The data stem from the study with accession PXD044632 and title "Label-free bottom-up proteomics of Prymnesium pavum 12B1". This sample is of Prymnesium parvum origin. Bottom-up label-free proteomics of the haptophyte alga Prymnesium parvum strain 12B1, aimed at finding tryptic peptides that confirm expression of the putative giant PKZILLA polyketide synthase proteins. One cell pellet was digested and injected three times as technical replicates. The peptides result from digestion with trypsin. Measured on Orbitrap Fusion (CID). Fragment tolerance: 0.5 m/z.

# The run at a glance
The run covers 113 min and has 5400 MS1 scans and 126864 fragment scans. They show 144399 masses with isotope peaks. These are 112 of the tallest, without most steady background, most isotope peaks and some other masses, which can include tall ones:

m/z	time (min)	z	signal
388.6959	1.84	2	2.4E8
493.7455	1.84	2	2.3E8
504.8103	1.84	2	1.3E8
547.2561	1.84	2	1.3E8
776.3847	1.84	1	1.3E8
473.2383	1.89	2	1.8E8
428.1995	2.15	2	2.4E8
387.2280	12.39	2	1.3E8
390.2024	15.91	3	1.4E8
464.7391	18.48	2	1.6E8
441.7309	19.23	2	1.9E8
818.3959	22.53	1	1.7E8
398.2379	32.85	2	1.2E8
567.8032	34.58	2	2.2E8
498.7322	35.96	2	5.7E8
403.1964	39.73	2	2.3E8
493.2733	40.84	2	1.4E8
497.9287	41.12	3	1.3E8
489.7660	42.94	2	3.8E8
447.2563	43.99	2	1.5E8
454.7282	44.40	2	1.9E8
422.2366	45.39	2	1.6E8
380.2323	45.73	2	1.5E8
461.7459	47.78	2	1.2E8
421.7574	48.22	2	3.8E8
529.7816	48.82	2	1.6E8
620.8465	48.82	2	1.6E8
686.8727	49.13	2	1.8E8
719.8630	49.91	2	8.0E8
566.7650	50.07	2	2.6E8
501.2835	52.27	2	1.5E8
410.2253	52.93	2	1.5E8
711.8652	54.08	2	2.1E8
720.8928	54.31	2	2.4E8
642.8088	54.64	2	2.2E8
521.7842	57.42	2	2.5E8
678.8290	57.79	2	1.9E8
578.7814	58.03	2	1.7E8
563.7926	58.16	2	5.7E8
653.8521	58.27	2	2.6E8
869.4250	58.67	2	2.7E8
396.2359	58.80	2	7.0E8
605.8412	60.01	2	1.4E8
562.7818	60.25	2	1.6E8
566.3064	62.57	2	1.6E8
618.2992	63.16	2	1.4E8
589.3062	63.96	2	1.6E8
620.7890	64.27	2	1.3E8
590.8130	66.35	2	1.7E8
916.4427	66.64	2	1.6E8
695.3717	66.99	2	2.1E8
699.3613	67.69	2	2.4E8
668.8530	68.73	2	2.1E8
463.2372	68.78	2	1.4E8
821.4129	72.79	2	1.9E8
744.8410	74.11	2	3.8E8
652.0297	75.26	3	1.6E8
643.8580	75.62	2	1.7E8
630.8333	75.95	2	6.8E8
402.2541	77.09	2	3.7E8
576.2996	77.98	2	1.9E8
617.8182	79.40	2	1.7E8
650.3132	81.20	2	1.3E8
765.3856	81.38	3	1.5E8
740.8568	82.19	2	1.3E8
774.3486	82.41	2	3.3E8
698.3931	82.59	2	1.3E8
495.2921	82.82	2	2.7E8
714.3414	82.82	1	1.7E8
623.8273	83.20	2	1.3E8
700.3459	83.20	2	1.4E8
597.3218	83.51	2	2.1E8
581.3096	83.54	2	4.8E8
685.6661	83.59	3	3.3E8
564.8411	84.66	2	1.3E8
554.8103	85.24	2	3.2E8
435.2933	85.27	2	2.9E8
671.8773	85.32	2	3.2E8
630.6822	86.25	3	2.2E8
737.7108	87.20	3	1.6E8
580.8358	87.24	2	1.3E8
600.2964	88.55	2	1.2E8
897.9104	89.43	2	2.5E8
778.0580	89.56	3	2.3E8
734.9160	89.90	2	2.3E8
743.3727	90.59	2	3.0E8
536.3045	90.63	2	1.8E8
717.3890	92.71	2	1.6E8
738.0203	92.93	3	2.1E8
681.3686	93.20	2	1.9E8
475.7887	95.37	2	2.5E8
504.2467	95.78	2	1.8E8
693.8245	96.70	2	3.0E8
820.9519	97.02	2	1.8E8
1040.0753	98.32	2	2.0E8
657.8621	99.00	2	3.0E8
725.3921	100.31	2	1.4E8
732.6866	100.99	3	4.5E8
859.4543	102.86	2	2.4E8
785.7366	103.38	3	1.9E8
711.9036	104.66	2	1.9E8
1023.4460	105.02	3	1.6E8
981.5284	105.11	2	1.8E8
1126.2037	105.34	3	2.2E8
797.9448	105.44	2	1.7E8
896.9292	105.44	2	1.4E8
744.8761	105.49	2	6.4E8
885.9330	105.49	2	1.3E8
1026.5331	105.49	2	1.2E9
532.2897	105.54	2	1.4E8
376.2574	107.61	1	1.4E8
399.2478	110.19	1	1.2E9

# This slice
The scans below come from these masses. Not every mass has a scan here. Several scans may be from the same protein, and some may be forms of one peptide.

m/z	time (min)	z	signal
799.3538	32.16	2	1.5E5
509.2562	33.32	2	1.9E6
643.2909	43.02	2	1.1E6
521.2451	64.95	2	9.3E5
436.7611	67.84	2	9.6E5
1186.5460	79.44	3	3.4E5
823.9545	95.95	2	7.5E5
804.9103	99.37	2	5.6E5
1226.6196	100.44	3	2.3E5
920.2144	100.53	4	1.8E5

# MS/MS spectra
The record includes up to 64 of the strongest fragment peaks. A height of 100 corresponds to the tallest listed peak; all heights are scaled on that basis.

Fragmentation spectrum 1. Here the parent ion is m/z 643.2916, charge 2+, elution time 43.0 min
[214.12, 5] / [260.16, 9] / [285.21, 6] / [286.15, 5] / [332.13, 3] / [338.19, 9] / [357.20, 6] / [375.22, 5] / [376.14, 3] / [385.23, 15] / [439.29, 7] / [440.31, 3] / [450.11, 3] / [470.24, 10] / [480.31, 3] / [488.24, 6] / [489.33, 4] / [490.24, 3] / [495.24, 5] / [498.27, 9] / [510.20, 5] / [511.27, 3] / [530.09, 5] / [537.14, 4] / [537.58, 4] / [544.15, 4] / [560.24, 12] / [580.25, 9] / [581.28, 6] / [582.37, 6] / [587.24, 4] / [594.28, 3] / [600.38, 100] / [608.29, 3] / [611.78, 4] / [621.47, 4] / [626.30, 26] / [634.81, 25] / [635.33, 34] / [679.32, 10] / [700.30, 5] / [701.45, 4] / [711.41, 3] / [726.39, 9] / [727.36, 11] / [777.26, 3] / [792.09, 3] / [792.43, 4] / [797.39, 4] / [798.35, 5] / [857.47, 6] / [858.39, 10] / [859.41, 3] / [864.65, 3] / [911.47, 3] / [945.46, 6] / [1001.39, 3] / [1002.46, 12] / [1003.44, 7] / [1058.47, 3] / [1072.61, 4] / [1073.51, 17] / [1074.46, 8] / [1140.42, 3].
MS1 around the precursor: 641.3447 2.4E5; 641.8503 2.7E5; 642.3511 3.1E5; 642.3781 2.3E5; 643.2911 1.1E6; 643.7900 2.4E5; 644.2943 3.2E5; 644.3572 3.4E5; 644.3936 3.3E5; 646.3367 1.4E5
Peak assignments: 214.12 [b2]; 285.21 [b3]; 338.19 [y2]; 439.29 [y3]; 510.20 [y4]; 560.24 [b6]; 726.39 [y6]; 857.47 [y7]; 1001.39 [y9]; 1072.61 [y10]
Possible peptides:
1. VNAGSMSEATYR: highly likely, 90%
From: Histone deacetylase interacting domain-containing protein (AB1Y20_019359, A0AB34JSG0)

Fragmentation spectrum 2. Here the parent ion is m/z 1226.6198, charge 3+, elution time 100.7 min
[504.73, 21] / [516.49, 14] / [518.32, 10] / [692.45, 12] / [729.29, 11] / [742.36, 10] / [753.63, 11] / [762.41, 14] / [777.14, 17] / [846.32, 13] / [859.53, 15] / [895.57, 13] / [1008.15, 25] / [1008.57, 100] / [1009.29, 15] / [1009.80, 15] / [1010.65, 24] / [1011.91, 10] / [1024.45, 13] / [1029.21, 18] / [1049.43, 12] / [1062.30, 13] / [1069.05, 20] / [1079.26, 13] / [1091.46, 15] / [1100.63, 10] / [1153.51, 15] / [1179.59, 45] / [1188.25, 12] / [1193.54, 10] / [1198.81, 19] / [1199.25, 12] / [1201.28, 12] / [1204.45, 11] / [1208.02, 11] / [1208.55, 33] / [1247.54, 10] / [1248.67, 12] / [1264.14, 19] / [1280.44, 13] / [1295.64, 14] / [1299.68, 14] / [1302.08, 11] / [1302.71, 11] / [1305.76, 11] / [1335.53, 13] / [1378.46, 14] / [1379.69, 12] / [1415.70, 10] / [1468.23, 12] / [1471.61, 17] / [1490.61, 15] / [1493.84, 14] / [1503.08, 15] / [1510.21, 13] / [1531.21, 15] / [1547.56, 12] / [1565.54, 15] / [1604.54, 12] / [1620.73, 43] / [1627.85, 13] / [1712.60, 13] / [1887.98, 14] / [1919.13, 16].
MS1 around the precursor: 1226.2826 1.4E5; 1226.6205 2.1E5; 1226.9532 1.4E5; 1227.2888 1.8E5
Peak assignments: 504.73 [y9²⁺]; 753.63 [y16²⁺]; 895.57 [y20²⁺]; 1008.57 [y9]; 1029.21 [y23²⁺]; 1179.59 [b12]; 1208.55 [a13]; 1247.54 [y12]; 1264.14 [b28²⁺]; 1299.68 [b29²⁺]; 1335.53 [b30²⁺]; 1620.73 [b16]; 1712.60 [y36²⁺]; 1887.98 [b19]
Possible peptides:
1. GPVMASEPSPLLGQQQGPLGGGISGGGPAAPPGPPQPYR as its M+1 isotope: highly likely, 90%
From: Histone deacetylase interacting domain-containing protein (AB1Y20_019359, A0AB34JSG0)

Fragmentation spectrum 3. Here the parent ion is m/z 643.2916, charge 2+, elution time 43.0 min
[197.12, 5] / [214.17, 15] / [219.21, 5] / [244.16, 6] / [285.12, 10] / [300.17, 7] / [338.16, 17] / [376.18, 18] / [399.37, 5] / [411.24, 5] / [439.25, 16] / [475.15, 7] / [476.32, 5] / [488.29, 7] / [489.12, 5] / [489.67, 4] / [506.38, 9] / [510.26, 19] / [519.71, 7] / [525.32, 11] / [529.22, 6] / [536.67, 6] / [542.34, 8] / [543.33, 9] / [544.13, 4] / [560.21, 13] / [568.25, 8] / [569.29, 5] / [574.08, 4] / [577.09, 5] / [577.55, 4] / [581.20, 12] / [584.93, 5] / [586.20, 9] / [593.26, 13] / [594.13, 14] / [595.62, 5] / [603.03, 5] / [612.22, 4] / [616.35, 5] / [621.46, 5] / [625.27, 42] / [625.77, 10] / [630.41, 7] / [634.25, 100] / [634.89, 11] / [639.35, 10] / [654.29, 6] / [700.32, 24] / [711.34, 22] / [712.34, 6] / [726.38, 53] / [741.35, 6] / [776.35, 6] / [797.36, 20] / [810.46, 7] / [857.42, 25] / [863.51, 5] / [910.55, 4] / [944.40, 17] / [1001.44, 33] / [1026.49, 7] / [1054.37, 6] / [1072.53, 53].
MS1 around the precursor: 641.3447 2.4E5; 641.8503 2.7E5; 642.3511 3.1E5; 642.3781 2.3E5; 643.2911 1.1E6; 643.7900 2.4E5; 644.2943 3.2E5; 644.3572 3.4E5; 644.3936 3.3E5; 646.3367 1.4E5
Same precursor as scan 1 and at about the same time. Shared peaks include scan 1's b6, y2, y3, y4, y6, y7, y9 and y10.
Peak assignments: 197.12 [b2-NH3]; 214.17 [b2]; 285.12 [b3]; 338.16 [y2]; 411.24 [b5-H2O]; 439.25 [y3]; 510.26 [y4]; 542.34 [b6-H2O]; 543.33 [b6-NH3]; 544.13 [b6-NH3+i]; 560.21 [b6]; 630.41 [b7-NH3]; 634.25 [parent-H2O²⁺]; 639.35 [y5]; 726.38 [y6]; 776.35 [b8]; 857.42 [y7]; 944.40 [y8]; 1001.44 [y9]; 1072.53 [y10]
Possible peptides:
1. VNAGSMSEATYR: almost certain, 99%
From: Histone deacetylase interacting domain-containing protein (AB1Y20_019359, A0AB34JSG0)

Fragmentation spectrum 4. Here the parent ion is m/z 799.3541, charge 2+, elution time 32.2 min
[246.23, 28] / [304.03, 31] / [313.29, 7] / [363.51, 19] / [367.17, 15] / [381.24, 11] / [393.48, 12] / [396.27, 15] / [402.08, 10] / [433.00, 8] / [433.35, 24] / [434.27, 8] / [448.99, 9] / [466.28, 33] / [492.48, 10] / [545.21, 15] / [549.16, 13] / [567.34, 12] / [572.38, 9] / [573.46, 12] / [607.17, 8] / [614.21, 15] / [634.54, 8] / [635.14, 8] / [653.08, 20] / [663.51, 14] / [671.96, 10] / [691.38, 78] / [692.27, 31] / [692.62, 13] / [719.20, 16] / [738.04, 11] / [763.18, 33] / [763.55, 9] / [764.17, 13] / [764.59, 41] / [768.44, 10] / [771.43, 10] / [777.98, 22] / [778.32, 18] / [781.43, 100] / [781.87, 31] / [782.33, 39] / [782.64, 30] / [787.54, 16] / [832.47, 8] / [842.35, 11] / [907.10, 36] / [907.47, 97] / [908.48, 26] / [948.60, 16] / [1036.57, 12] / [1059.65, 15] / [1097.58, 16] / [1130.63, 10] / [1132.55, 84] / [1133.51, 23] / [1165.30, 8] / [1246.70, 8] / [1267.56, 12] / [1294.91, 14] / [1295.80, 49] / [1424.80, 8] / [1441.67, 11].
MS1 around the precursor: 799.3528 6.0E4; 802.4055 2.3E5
Peak assignments: 304.03 [y2]; 433.35 [y3]; 434.27 [y3+i]; 466.28 [b4]; 545.21 [b5-H2O or y4-NH3]; 691.38 [y5 or b6]; 907.10 [y7]; 1036.57 [b9]; 1132.55 [y9]; 1133.51 [y9+i]; 1165.30 [b10]
Possible peptides:
1. [Gln->pyro-Glu]-QPTRPQTDEEEER: almost certain, 99%
From: Histone deacetylase interacting domain-containing protein (AB1Y20_019359, A0AB34JSG0)

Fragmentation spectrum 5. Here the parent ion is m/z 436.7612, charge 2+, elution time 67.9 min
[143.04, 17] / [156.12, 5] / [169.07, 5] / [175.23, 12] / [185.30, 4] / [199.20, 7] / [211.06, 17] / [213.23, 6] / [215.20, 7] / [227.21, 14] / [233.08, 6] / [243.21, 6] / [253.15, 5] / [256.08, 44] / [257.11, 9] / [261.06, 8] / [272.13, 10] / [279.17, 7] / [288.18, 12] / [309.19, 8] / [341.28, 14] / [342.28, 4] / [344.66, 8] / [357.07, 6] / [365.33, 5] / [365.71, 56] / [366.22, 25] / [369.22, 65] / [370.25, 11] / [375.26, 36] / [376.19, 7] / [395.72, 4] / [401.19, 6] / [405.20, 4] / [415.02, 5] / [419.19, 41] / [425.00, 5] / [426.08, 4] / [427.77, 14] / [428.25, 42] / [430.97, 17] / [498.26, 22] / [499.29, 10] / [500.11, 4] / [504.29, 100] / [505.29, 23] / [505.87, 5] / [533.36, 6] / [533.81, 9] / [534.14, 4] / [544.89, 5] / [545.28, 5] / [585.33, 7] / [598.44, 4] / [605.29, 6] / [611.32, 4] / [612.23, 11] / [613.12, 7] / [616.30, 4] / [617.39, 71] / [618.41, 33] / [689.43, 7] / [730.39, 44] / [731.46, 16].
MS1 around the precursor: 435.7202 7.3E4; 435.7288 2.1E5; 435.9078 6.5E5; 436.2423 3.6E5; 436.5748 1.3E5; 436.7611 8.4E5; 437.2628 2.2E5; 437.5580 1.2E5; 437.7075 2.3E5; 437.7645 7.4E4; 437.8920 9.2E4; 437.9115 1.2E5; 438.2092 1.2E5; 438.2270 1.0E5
Peak assignments: 143.04 [b2]; 175.23 [y1]; 256.08 [b3]; 288.18 [y2]; 309.19 [y5²⁺]; 341.28 [a4]; 365.71 [y6²⁺]; 369.22 [b4]; 370.25 [b4+i]; 375.26 [y3]; 376.19 [y3+i]; 401.19 [y7²⁺]; 427.77 [parent-H2O²⁺]; 498.26 [b5]; 499.29 [b5+i]; 504.29 [y4]; 505.29 [y4+i]; 585.33 [b6]; 617.39 [y5]; 618.41 [y5+i]; 730.39 [y6]; 731.46 [y6+i]
Possible peptides:
1. AALLESLR: almost certain, 99%
From: Histone deacetylase interacting domain-containing protein (AB1Y20_019359, A0AB34JSG0)

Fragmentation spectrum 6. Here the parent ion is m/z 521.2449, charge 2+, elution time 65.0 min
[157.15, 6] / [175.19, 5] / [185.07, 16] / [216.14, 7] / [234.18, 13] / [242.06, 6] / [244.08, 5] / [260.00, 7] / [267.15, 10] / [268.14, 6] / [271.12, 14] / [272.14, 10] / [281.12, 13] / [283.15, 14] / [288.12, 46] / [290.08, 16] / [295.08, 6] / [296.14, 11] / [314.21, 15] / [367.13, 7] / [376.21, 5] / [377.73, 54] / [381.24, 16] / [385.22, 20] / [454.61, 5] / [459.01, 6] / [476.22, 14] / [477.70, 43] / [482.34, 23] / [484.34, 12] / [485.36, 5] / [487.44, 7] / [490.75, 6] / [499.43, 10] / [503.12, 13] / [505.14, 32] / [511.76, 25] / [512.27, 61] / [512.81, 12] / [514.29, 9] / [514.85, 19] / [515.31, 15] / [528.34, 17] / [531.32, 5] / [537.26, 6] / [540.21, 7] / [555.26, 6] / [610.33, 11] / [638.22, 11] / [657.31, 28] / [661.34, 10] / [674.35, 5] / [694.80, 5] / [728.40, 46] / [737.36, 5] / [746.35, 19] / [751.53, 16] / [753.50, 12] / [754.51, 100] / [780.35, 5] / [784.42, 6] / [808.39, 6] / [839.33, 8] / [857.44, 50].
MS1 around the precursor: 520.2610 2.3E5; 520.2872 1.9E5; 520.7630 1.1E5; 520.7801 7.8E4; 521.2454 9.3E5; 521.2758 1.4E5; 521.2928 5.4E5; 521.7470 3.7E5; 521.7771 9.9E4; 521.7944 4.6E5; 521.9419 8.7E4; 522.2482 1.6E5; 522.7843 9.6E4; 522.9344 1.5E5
Peak assignments: 157.15 [a2]; 185.07 [b2]; 216.14 [y2-H2O]; 234.18 [y2]; 296.14 [b3-H2O]; 314.21 [b3]; 367.13 [b4-H2O]; 381.24 [y3]; 385.22 [b4]; 477.70 [y8²⁺]; 512.27 [parent-H2O²⁺]; 514.29 [b5]; 528.34 [y4]; 657.31 [y5]; 661.34 [b6]; 728.40 [y6]; 780.35 [a7]; 808.39 [b7]; 857.44 [y7]
Possible peptides:
1. SPEAEFFSK: almost certain, 99%
From: Histone deacetylase interacting domain-containing protein (AB1Y20_019359, A0AB34JSG0)

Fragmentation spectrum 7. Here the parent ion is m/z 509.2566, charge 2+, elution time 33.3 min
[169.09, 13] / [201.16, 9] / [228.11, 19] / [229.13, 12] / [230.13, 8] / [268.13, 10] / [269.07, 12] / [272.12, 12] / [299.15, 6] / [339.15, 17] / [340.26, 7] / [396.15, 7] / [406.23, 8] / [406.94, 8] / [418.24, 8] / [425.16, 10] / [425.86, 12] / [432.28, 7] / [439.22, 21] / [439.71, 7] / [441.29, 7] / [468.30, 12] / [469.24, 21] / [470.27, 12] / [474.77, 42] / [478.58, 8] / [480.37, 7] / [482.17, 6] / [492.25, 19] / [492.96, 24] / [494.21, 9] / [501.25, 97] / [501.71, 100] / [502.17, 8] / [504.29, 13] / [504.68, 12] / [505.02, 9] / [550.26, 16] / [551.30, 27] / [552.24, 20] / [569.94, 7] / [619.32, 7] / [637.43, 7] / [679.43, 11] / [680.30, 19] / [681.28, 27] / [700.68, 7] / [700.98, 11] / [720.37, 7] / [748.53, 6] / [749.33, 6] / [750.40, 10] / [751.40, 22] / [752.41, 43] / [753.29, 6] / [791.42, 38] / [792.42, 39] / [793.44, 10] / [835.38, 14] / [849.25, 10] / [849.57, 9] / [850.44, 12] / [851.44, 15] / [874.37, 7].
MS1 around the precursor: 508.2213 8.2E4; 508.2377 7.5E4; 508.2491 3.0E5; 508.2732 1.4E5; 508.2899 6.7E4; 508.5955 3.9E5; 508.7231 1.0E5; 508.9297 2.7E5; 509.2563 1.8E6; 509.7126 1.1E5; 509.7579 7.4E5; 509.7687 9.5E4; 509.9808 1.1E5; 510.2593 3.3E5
Peak assignments: 169.09 [b2]; 268.13 [b3]; 339.15 [b4]; 418.24 [y3-H2O]; 425.16 [y8²⁺]; 468.30 [b5]; 550.26 [y5]; 679.43 [y6]; 750.40 [y7]; 849.25 [y8]
Possible peptides:
1. APVAEGGNFR: highly likely, 90%
From: Histone deacetylase interacting domain-containing protein (AB1Y20_019359, A0AB34JSG0)

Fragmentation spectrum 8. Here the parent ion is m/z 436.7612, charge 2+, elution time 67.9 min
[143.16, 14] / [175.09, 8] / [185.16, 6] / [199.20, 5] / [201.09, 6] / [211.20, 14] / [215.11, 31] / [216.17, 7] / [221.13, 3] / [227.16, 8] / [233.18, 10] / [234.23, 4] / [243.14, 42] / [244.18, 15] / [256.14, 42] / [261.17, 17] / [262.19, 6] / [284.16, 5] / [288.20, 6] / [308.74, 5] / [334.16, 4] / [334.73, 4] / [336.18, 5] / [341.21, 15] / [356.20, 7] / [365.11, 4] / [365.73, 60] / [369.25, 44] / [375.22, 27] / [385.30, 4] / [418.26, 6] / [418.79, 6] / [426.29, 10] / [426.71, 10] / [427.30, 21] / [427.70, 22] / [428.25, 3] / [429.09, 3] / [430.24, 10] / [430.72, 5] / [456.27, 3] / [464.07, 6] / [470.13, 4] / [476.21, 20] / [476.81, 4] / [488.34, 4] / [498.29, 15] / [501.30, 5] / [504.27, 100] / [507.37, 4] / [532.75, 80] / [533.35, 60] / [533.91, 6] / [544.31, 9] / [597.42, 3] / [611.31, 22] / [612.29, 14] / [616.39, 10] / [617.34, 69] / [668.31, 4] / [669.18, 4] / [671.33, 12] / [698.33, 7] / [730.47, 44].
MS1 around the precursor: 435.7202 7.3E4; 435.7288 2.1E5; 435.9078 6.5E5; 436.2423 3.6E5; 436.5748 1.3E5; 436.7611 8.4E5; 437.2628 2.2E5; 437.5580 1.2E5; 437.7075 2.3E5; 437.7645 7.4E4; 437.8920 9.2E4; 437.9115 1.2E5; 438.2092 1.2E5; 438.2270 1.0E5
Same precursor as scan 5 and at about the same time. The peaks in common include that scan's b5, y1, y2, y3, y4, y5, y6 and y6²⁺.
Peak assignments: 143.16 [b2]; 175.09 [y1]; 256.14 [b3]; 288.20 [y2]; 341.21 [a4]; 365.73 [y6²⁺]; 369.25 [b4]; 375.22 [y3]; 427.70 [parent-H2O²⁺]; 498.29 [b5]; 504.27 [y4]; 617.34 [y5]; 698.33 [b7]; 730.47 [y6]
Possible peptides:
1. AALLESLR: almost certain, 99%
From: Histone deacetylase interacting domain-containing protein (AB1Y20_019359, A0AB34JSG0)

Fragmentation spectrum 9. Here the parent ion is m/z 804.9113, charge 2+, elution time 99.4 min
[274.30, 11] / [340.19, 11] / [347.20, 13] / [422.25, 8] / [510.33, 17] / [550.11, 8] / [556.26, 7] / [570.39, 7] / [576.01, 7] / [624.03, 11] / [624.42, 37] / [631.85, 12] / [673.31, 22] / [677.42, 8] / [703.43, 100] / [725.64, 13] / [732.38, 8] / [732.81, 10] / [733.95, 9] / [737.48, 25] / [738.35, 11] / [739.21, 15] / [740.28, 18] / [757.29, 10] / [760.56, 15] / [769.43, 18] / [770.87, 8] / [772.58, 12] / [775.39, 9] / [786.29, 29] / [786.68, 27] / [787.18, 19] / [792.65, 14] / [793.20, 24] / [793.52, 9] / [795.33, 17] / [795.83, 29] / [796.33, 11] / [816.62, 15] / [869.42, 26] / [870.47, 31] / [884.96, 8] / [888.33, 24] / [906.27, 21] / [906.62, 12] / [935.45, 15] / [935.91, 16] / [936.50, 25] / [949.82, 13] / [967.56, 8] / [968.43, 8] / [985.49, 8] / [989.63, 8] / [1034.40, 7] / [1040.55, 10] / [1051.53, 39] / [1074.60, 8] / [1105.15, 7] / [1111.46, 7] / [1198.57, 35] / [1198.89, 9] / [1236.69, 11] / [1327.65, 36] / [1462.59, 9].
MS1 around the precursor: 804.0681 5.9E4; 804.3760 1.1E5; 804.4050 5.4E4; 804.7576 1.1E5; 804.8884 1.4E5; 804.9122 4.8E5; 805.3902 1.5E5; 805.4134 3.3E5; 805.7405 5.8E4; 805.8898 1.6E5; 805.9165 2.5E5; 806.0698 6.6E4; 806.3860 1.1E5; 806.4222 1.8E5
Peak assignments: 347.20 [y3]; 510.33 [y4]; 624.42 [y5]; 673.31 [b6]; 737.48 [y6]; 738.35 [y6+i]; 760.56 [y13-H2O²⁺]; 769.43 [y13²⁺]; 795.83 [parent-H2O²⁺]; 936.50 [y8]; 967.56 [b9-H2O]; 968.43 [b9-NH3]; 985.49 [b9]; 1034.40 [y9-NH3]; 1051.53 [y9]; 1198.57 [y10]; 1327.65 [y11]; 1462.59 [b13]
Possible peptides:
1. APIEFDQAINYVTK: almost certain, 99%
From: Histone deacetylase interacting domain-containing protein (AB1Y20_019359, A0AB34JSG0)

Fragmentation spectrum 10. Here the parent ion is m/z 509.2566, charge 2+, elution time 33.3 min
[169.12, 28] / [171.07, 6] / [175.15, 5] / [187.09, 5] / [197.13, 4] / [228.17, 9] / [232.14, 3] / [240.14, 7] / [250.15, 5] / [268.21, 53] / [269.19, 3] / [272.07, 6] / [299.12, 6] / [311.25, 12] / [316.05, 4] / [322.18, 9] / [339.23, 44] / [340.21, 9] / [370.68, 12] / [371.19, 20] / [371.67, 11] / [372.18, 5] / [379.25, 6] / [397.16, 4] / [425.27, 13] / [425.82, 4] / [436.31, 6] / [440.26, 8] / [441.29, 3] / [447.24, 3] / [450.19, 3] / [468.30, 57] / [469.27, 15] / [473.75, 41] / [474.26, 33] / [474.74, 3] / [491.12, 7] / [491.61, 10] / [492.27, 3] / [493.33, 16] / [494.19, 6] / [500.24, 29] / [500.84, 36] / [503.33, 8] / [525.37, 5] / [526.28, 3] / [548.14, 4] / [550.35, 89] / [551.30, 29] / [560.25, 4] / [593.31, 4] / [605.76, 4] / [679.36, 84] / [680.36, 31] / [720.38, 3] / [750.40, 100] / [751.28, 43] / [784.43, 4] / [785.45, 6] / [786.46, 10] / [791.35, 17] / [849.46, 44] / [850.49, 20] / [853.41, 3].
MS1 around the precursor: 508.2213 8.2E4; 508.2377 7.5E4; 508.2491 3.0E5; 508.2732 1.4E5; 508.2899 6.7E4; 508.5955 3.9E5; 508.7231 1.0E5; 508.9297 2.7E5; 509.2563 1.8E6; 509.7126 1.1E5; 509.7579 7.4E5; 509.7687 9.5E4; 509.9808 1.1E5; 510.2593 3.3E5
Same precursor as scan 7 and at about the same time. The peaks in common include that scan's b3, b4, b5, y5, y6, y7, y8 and y8²⁺.
Peak assignments: 169.12 [b2]; 175.15 [y1]; 240.14 [a3]; 250.15 [b3-H2O]; 268.21 [b3]; 311.25 [a4]; 322.18 [y2]; 339.23 [b4]; 425.27 [y8²⁺]; 436.31 [y3]; 440.26 [a5]; 450.19 [b5-H2O]; 468.30 [b5]; 469.27 [b5+i]; 473.75 [y9²⁺]; 493.33 [y4]; 494.19 [y4+i]; 500.24 [parent-H2O²⁺]; 525.37 [b6]; 550.35 [y5]; 551.30 [y5+i]; 679.36 [y6]; 680.36 [y6+i]; 750.40 [y7]; 751.28 [y7+i]; 849.46 [y8]; 850.49 [y8+i]
Possible peptides:
1. APVAEGGNFR: almost certain, 99%
From: Histone deacetylase interacting domain-containing protein (AB1Y20_019359, A0AB34JSG0)

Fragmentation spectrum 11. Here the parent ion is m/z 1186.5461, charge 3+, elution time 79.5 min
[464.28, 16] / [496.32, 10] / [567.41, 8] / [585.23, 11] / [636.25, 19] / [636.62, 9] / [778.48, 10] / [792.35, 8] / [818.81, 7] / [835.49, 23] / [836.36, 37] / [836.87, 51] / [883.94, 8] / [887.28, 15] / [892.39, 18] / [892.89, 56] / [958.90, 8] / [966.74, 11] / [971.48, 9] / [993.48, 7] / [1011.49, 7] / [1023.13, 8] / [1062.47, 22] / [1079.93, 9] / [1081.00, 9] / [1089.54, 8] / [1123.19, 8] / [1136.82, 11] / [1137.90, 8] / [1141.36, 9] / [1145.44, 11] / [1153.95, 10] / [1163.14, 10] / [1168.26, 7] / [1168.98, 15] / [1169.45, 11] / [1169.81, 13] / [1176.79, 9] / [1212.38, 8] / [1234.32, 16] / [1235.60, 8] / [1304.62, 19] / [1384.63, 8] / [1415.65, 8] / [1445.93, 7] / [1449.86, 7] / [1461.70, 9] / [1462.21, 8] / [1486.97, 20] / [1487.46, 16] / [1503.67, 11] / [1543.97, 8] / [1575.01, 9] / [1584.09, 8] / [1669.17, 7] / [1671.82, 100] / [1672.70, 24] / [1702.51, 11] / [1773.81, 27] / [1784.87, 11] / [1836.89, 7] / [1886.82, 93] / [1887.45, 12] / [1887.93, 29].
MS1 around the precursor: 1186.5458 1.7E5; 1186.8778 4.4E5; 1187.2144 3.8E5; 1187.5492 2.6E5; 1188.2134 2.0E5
Peak assignments: 464.28 [y4]; 585.23 [b6]; 636.25 [y6]; 778.48 [y8]; 835.49 [y9]; 836.87 [y18²⁺]; 883.94 [y19-H2O²⁺]; 887.28 [b18²⁺]; 892.39 [y10]; 892.89 [y19²⁺]; 1062.47 [y12]; 1145.44 [b11]; 1304.62 [y14]; 1415.65 [y15-NH3]; 1461.70 [b31²⁺]; 1487.46 [y31²⁺]; 1503.67 [y16]; 1543.97 [y32²⁺]; 1671.82 [y18]; 1672.70 [y18+i]; 1773.81 [b18]; 1784.87 [y19]; 1886.82 [b19]
Possible peptides:
1. EEAAAISETENGDKDAAALPAAQQNGLGGAAGDAMSR: highly likely, 90%
From: Histone deacetylase interacting domain-containing protein (AB1Y20_019359, A0AB34JSG0)

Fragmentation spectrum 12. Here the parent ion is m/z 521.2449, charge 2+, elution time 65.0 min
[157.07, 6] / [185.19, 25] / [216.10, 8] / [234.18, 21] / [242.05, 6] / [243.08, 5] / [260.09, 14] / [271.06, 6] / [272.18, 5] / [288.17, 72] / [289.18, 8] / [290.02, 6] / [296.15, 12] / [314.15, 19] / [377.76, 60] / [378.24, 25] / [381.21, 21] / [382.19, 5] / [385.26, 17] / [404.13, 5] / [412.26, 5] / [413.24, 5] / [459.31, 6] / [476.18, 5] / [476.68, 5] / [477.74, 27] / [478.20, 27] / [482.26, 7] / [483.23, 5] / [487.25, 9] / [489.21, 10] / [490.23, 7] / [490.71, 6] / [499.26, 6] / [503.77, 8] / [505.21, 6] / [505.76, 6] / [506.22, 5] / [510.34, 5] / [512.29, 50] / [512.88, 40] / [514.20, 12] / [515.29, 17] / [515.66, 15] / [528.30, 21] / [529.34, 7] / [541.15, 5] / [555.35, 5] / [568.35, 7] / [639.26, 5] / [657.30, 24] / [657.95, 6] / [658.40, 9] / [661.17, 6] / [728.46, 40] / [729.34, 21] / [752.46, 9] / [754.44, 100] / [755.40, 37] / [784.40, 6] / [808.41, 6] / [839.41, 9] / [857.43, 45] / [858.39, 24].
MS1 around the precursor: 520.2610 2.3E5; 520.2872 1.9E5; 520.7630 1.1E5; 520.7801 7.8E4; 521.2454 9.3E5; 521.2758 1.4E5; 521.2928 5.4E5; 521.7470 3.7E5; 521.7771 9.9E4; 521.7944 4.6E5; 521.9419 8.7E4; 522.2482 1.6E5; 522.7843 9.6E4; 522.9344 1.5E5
Same precursor as scan 6 and at about the same time. Recurring here: that scan's b7, y2, y3, y4, y5, y6, y7 and y8²⁺.
Peak assignments: 157.07 [a2]; 185.19 [b2]; 216.10 [y2-H2O]; 234.18 [y2]; 296.15 [b3-H2O]; 314.15 [b3]; 381.21 [y3]; 382.19 [y3+i]; 385.26 [b4]; 477.74 [y8²⁺]; 510.34 [y4-H2O]; 512.29 [parent-H2O²⁺]; 514.20 [b5]; 528.30 [y4]; 529.34 [y4+i]; 639.26 [y5-H2O]; 657.30 [y5]; 661.17 [b6]; 728.46 [y6]; 729.34 [y6+i]; 808.41 [b7]; 839.41 [y7-H2O]; 857.43 [y7]; 858.39 [y7+i]
Possible peptides:
1. SPEAEFFSK: almost certain, 99%
From: Histone deacetylase interacting domain-containing protein (AB1Y20_019359, A0AB34JSG0)

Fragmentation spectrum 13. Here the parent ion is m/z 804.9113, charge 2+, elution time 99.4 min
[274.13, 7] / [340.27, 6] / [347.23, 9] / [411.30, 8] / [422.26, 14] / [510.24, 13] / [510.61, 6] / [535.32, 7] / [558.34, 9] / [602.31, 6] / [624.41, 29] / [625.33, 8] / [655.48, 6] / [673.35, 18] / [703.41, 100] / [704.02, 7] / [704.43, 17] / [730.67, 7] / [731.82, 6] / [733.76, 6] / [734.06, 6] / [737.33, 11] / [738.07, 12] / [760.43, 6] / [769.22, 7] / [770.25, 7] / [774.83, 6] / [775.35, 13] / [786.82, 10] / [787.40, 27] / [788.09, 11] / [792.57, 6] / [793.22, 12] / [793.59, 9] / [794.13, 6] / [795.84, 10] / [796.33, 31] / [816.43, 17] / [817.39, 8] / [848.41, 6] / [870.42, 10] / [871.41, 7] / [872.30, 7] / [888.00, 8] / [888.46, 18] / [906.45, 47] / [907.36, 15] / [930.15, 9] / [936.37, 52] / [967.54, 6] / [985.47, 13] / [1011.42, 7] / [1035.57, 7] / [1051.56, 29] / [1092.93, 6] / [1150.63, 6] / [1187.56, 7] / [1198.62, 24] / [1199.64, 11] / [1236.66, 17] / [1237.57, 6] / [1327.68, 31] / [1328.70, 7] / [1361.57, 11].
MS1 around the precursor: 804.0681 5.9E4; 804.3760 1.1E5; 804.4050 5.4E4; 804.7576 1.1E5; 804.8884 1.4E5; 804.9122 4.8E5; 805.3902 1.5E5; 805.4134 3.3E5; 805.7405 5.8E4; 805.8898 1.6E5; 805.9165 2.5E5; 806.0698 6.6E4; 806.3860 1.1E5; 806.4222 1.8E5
The same precursor as scan 9 and at about the same time. Recurring here: scan 9's y3, y4, y5, y6, y8, y9, y10 and y11.
Peak assignments: 347.23 [y3]; 411.30 [b4]; 510.24 [y4]; 558.34 [b5]; 624.41 [y5]; 625.33 [y5+i]; 673.35 [b6]; 737.33 [y6]; 760.43 [y13-H2O²⁺]; 796.33 [parent-H2O²⁺]; 936.37 [y8]; 967.54 [b9-H2O]; 985.47 [b9]; 1051.56 [y9]; 1198.62 [y10]; 1199.64 [y10+i]; 1327.68 [y11]; 1328.70 [y11+i]; 1361.57 [b12]
Possible peptides:
1. APIEFDQAINYVTK: almost certain, 99%
From: Histone deacetylase interacting domain-containing protein (AB1Y20_019359, A0AB34JSG0)

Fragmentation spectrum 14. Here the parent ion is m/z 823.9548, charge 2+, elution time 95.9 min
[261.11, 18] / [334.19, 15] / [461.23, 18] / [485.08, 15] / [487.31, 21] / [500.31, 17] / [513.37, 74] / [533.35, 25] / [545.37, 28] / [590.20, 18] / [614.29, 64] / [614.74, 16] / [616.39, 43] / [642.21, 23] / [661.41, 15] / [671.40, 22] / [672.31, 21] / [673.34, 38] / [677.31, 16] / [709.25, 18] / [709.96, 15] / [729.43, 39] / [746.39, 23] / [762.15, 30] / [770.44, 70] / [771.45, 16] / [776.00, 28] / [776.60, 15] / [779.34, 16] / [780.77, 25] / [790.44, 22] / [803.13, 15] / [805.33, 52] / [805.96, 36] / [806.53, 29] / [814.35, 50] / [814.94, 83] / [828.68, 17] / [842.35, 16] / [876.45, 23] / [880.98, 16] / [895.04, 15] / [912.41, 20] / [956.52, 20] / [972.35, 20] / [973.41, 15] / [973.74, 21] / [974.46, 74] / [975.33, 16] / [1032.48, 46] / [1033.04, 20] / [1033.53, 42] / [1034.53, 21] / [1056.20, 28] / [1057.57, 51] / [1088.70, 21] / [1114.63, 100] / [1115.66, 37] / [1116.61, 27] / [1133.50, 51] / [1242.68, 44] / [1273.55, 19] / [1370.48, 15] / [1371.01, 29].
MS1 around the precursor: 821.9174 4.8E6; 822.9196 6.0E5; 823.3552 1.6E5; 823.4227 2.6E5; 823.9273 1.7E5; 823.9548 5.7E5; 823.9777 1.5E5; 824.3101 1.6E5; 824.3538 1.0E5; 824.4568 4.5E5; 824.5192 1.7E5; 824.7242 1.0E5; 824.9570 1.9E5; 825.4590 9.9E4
Peak assignments: 261.11 [y2]; 334.19 [b3]; 487.31 [y4]; 533.35 [b5]; 590.20 [b6]; 616.39 [y5]; 673.34 [b7-H2O]; 729.43 [y6]; 814.94 [parent-H2O²⁺]; 956.52 [y8]; 1057.57 [y9]; 1114.63 [y10]; 1115.66 [y10+i]; 1242.68 [y11]; 1273.55 [b12]
Possible peptides:
1. LYGAQGTQVIELLNK: almost certain, 99%
From: Histone deacetylase interacting domain-containing protein (AB1Y20_019359, A0AB34JSG0)

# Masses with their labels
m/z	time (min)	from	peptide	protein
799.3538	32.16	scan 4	[Gln->pyro-Glu]-QPTRPQTDEEEER	Histone deacetylase interacting domain-containing protein (A0AB34JSG0)
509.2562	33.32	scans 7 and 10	APVAEGGNFR	Histone deacetylase interacting domain-containing protein (A0AB34JSG0)
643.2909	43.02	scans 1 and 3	VNAGSMSEATYR	Histone deacetylase interacting domain-containing protein (A0AB34JSG0)
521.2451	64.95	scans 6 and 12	SPEAEFFSK	Histone deacetylase interacting domain-containing protein (A0AB34JSG0)
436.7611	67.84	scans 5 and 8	AALLESLR	Histone deacetylase interacting domain-containing protein (A0AB34JSG0)
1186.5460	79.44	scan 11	EEAAAISETENGDKDAAALPAAQQNGLGGAAGDAMSR	Histone deacetylase interacting domain-containing protein (A0AB34JSG0)
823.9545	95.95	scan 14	LYGAQGTQVIELLNK	Histone deacetylase interacting domain-containing protein (A0AB34JSG0)
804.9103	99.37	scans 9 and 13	APIEFDQAINYVTK	Histone deacetylase interacting domain-containing protein (A0AB34JSG0)
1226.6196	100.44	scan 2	GPVMASEPSPLLGQQQGPLGGGISGGGPAAPPGPPQPYR as its M+1 isotope	Histone deacetylase interacting domain-containing protein (A0AB34JSG0)
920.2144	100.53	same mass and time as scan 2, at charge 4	GPVMASEPSPLLGQQQGPLGGGISGGGPAAPPGPPQPYR as its M+1 isotope	Histone deacetylase interacting domain-containing protein (A0AB34JSG0)

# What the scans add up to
- Scans 1, 2, 3, 4, 5, 6, 7, 8, 9, 10, 11, 12, 13 and 14: 9 peptides of Histone deacetylase interacting domain-containing protein (AB1Y20_019359, A0AB34JSG0). These scans cover residues 111-149, 303-316, 416-428, 451-459, 529-538, 662-676, 917-961 and 1041-1052 of its 1246 residues.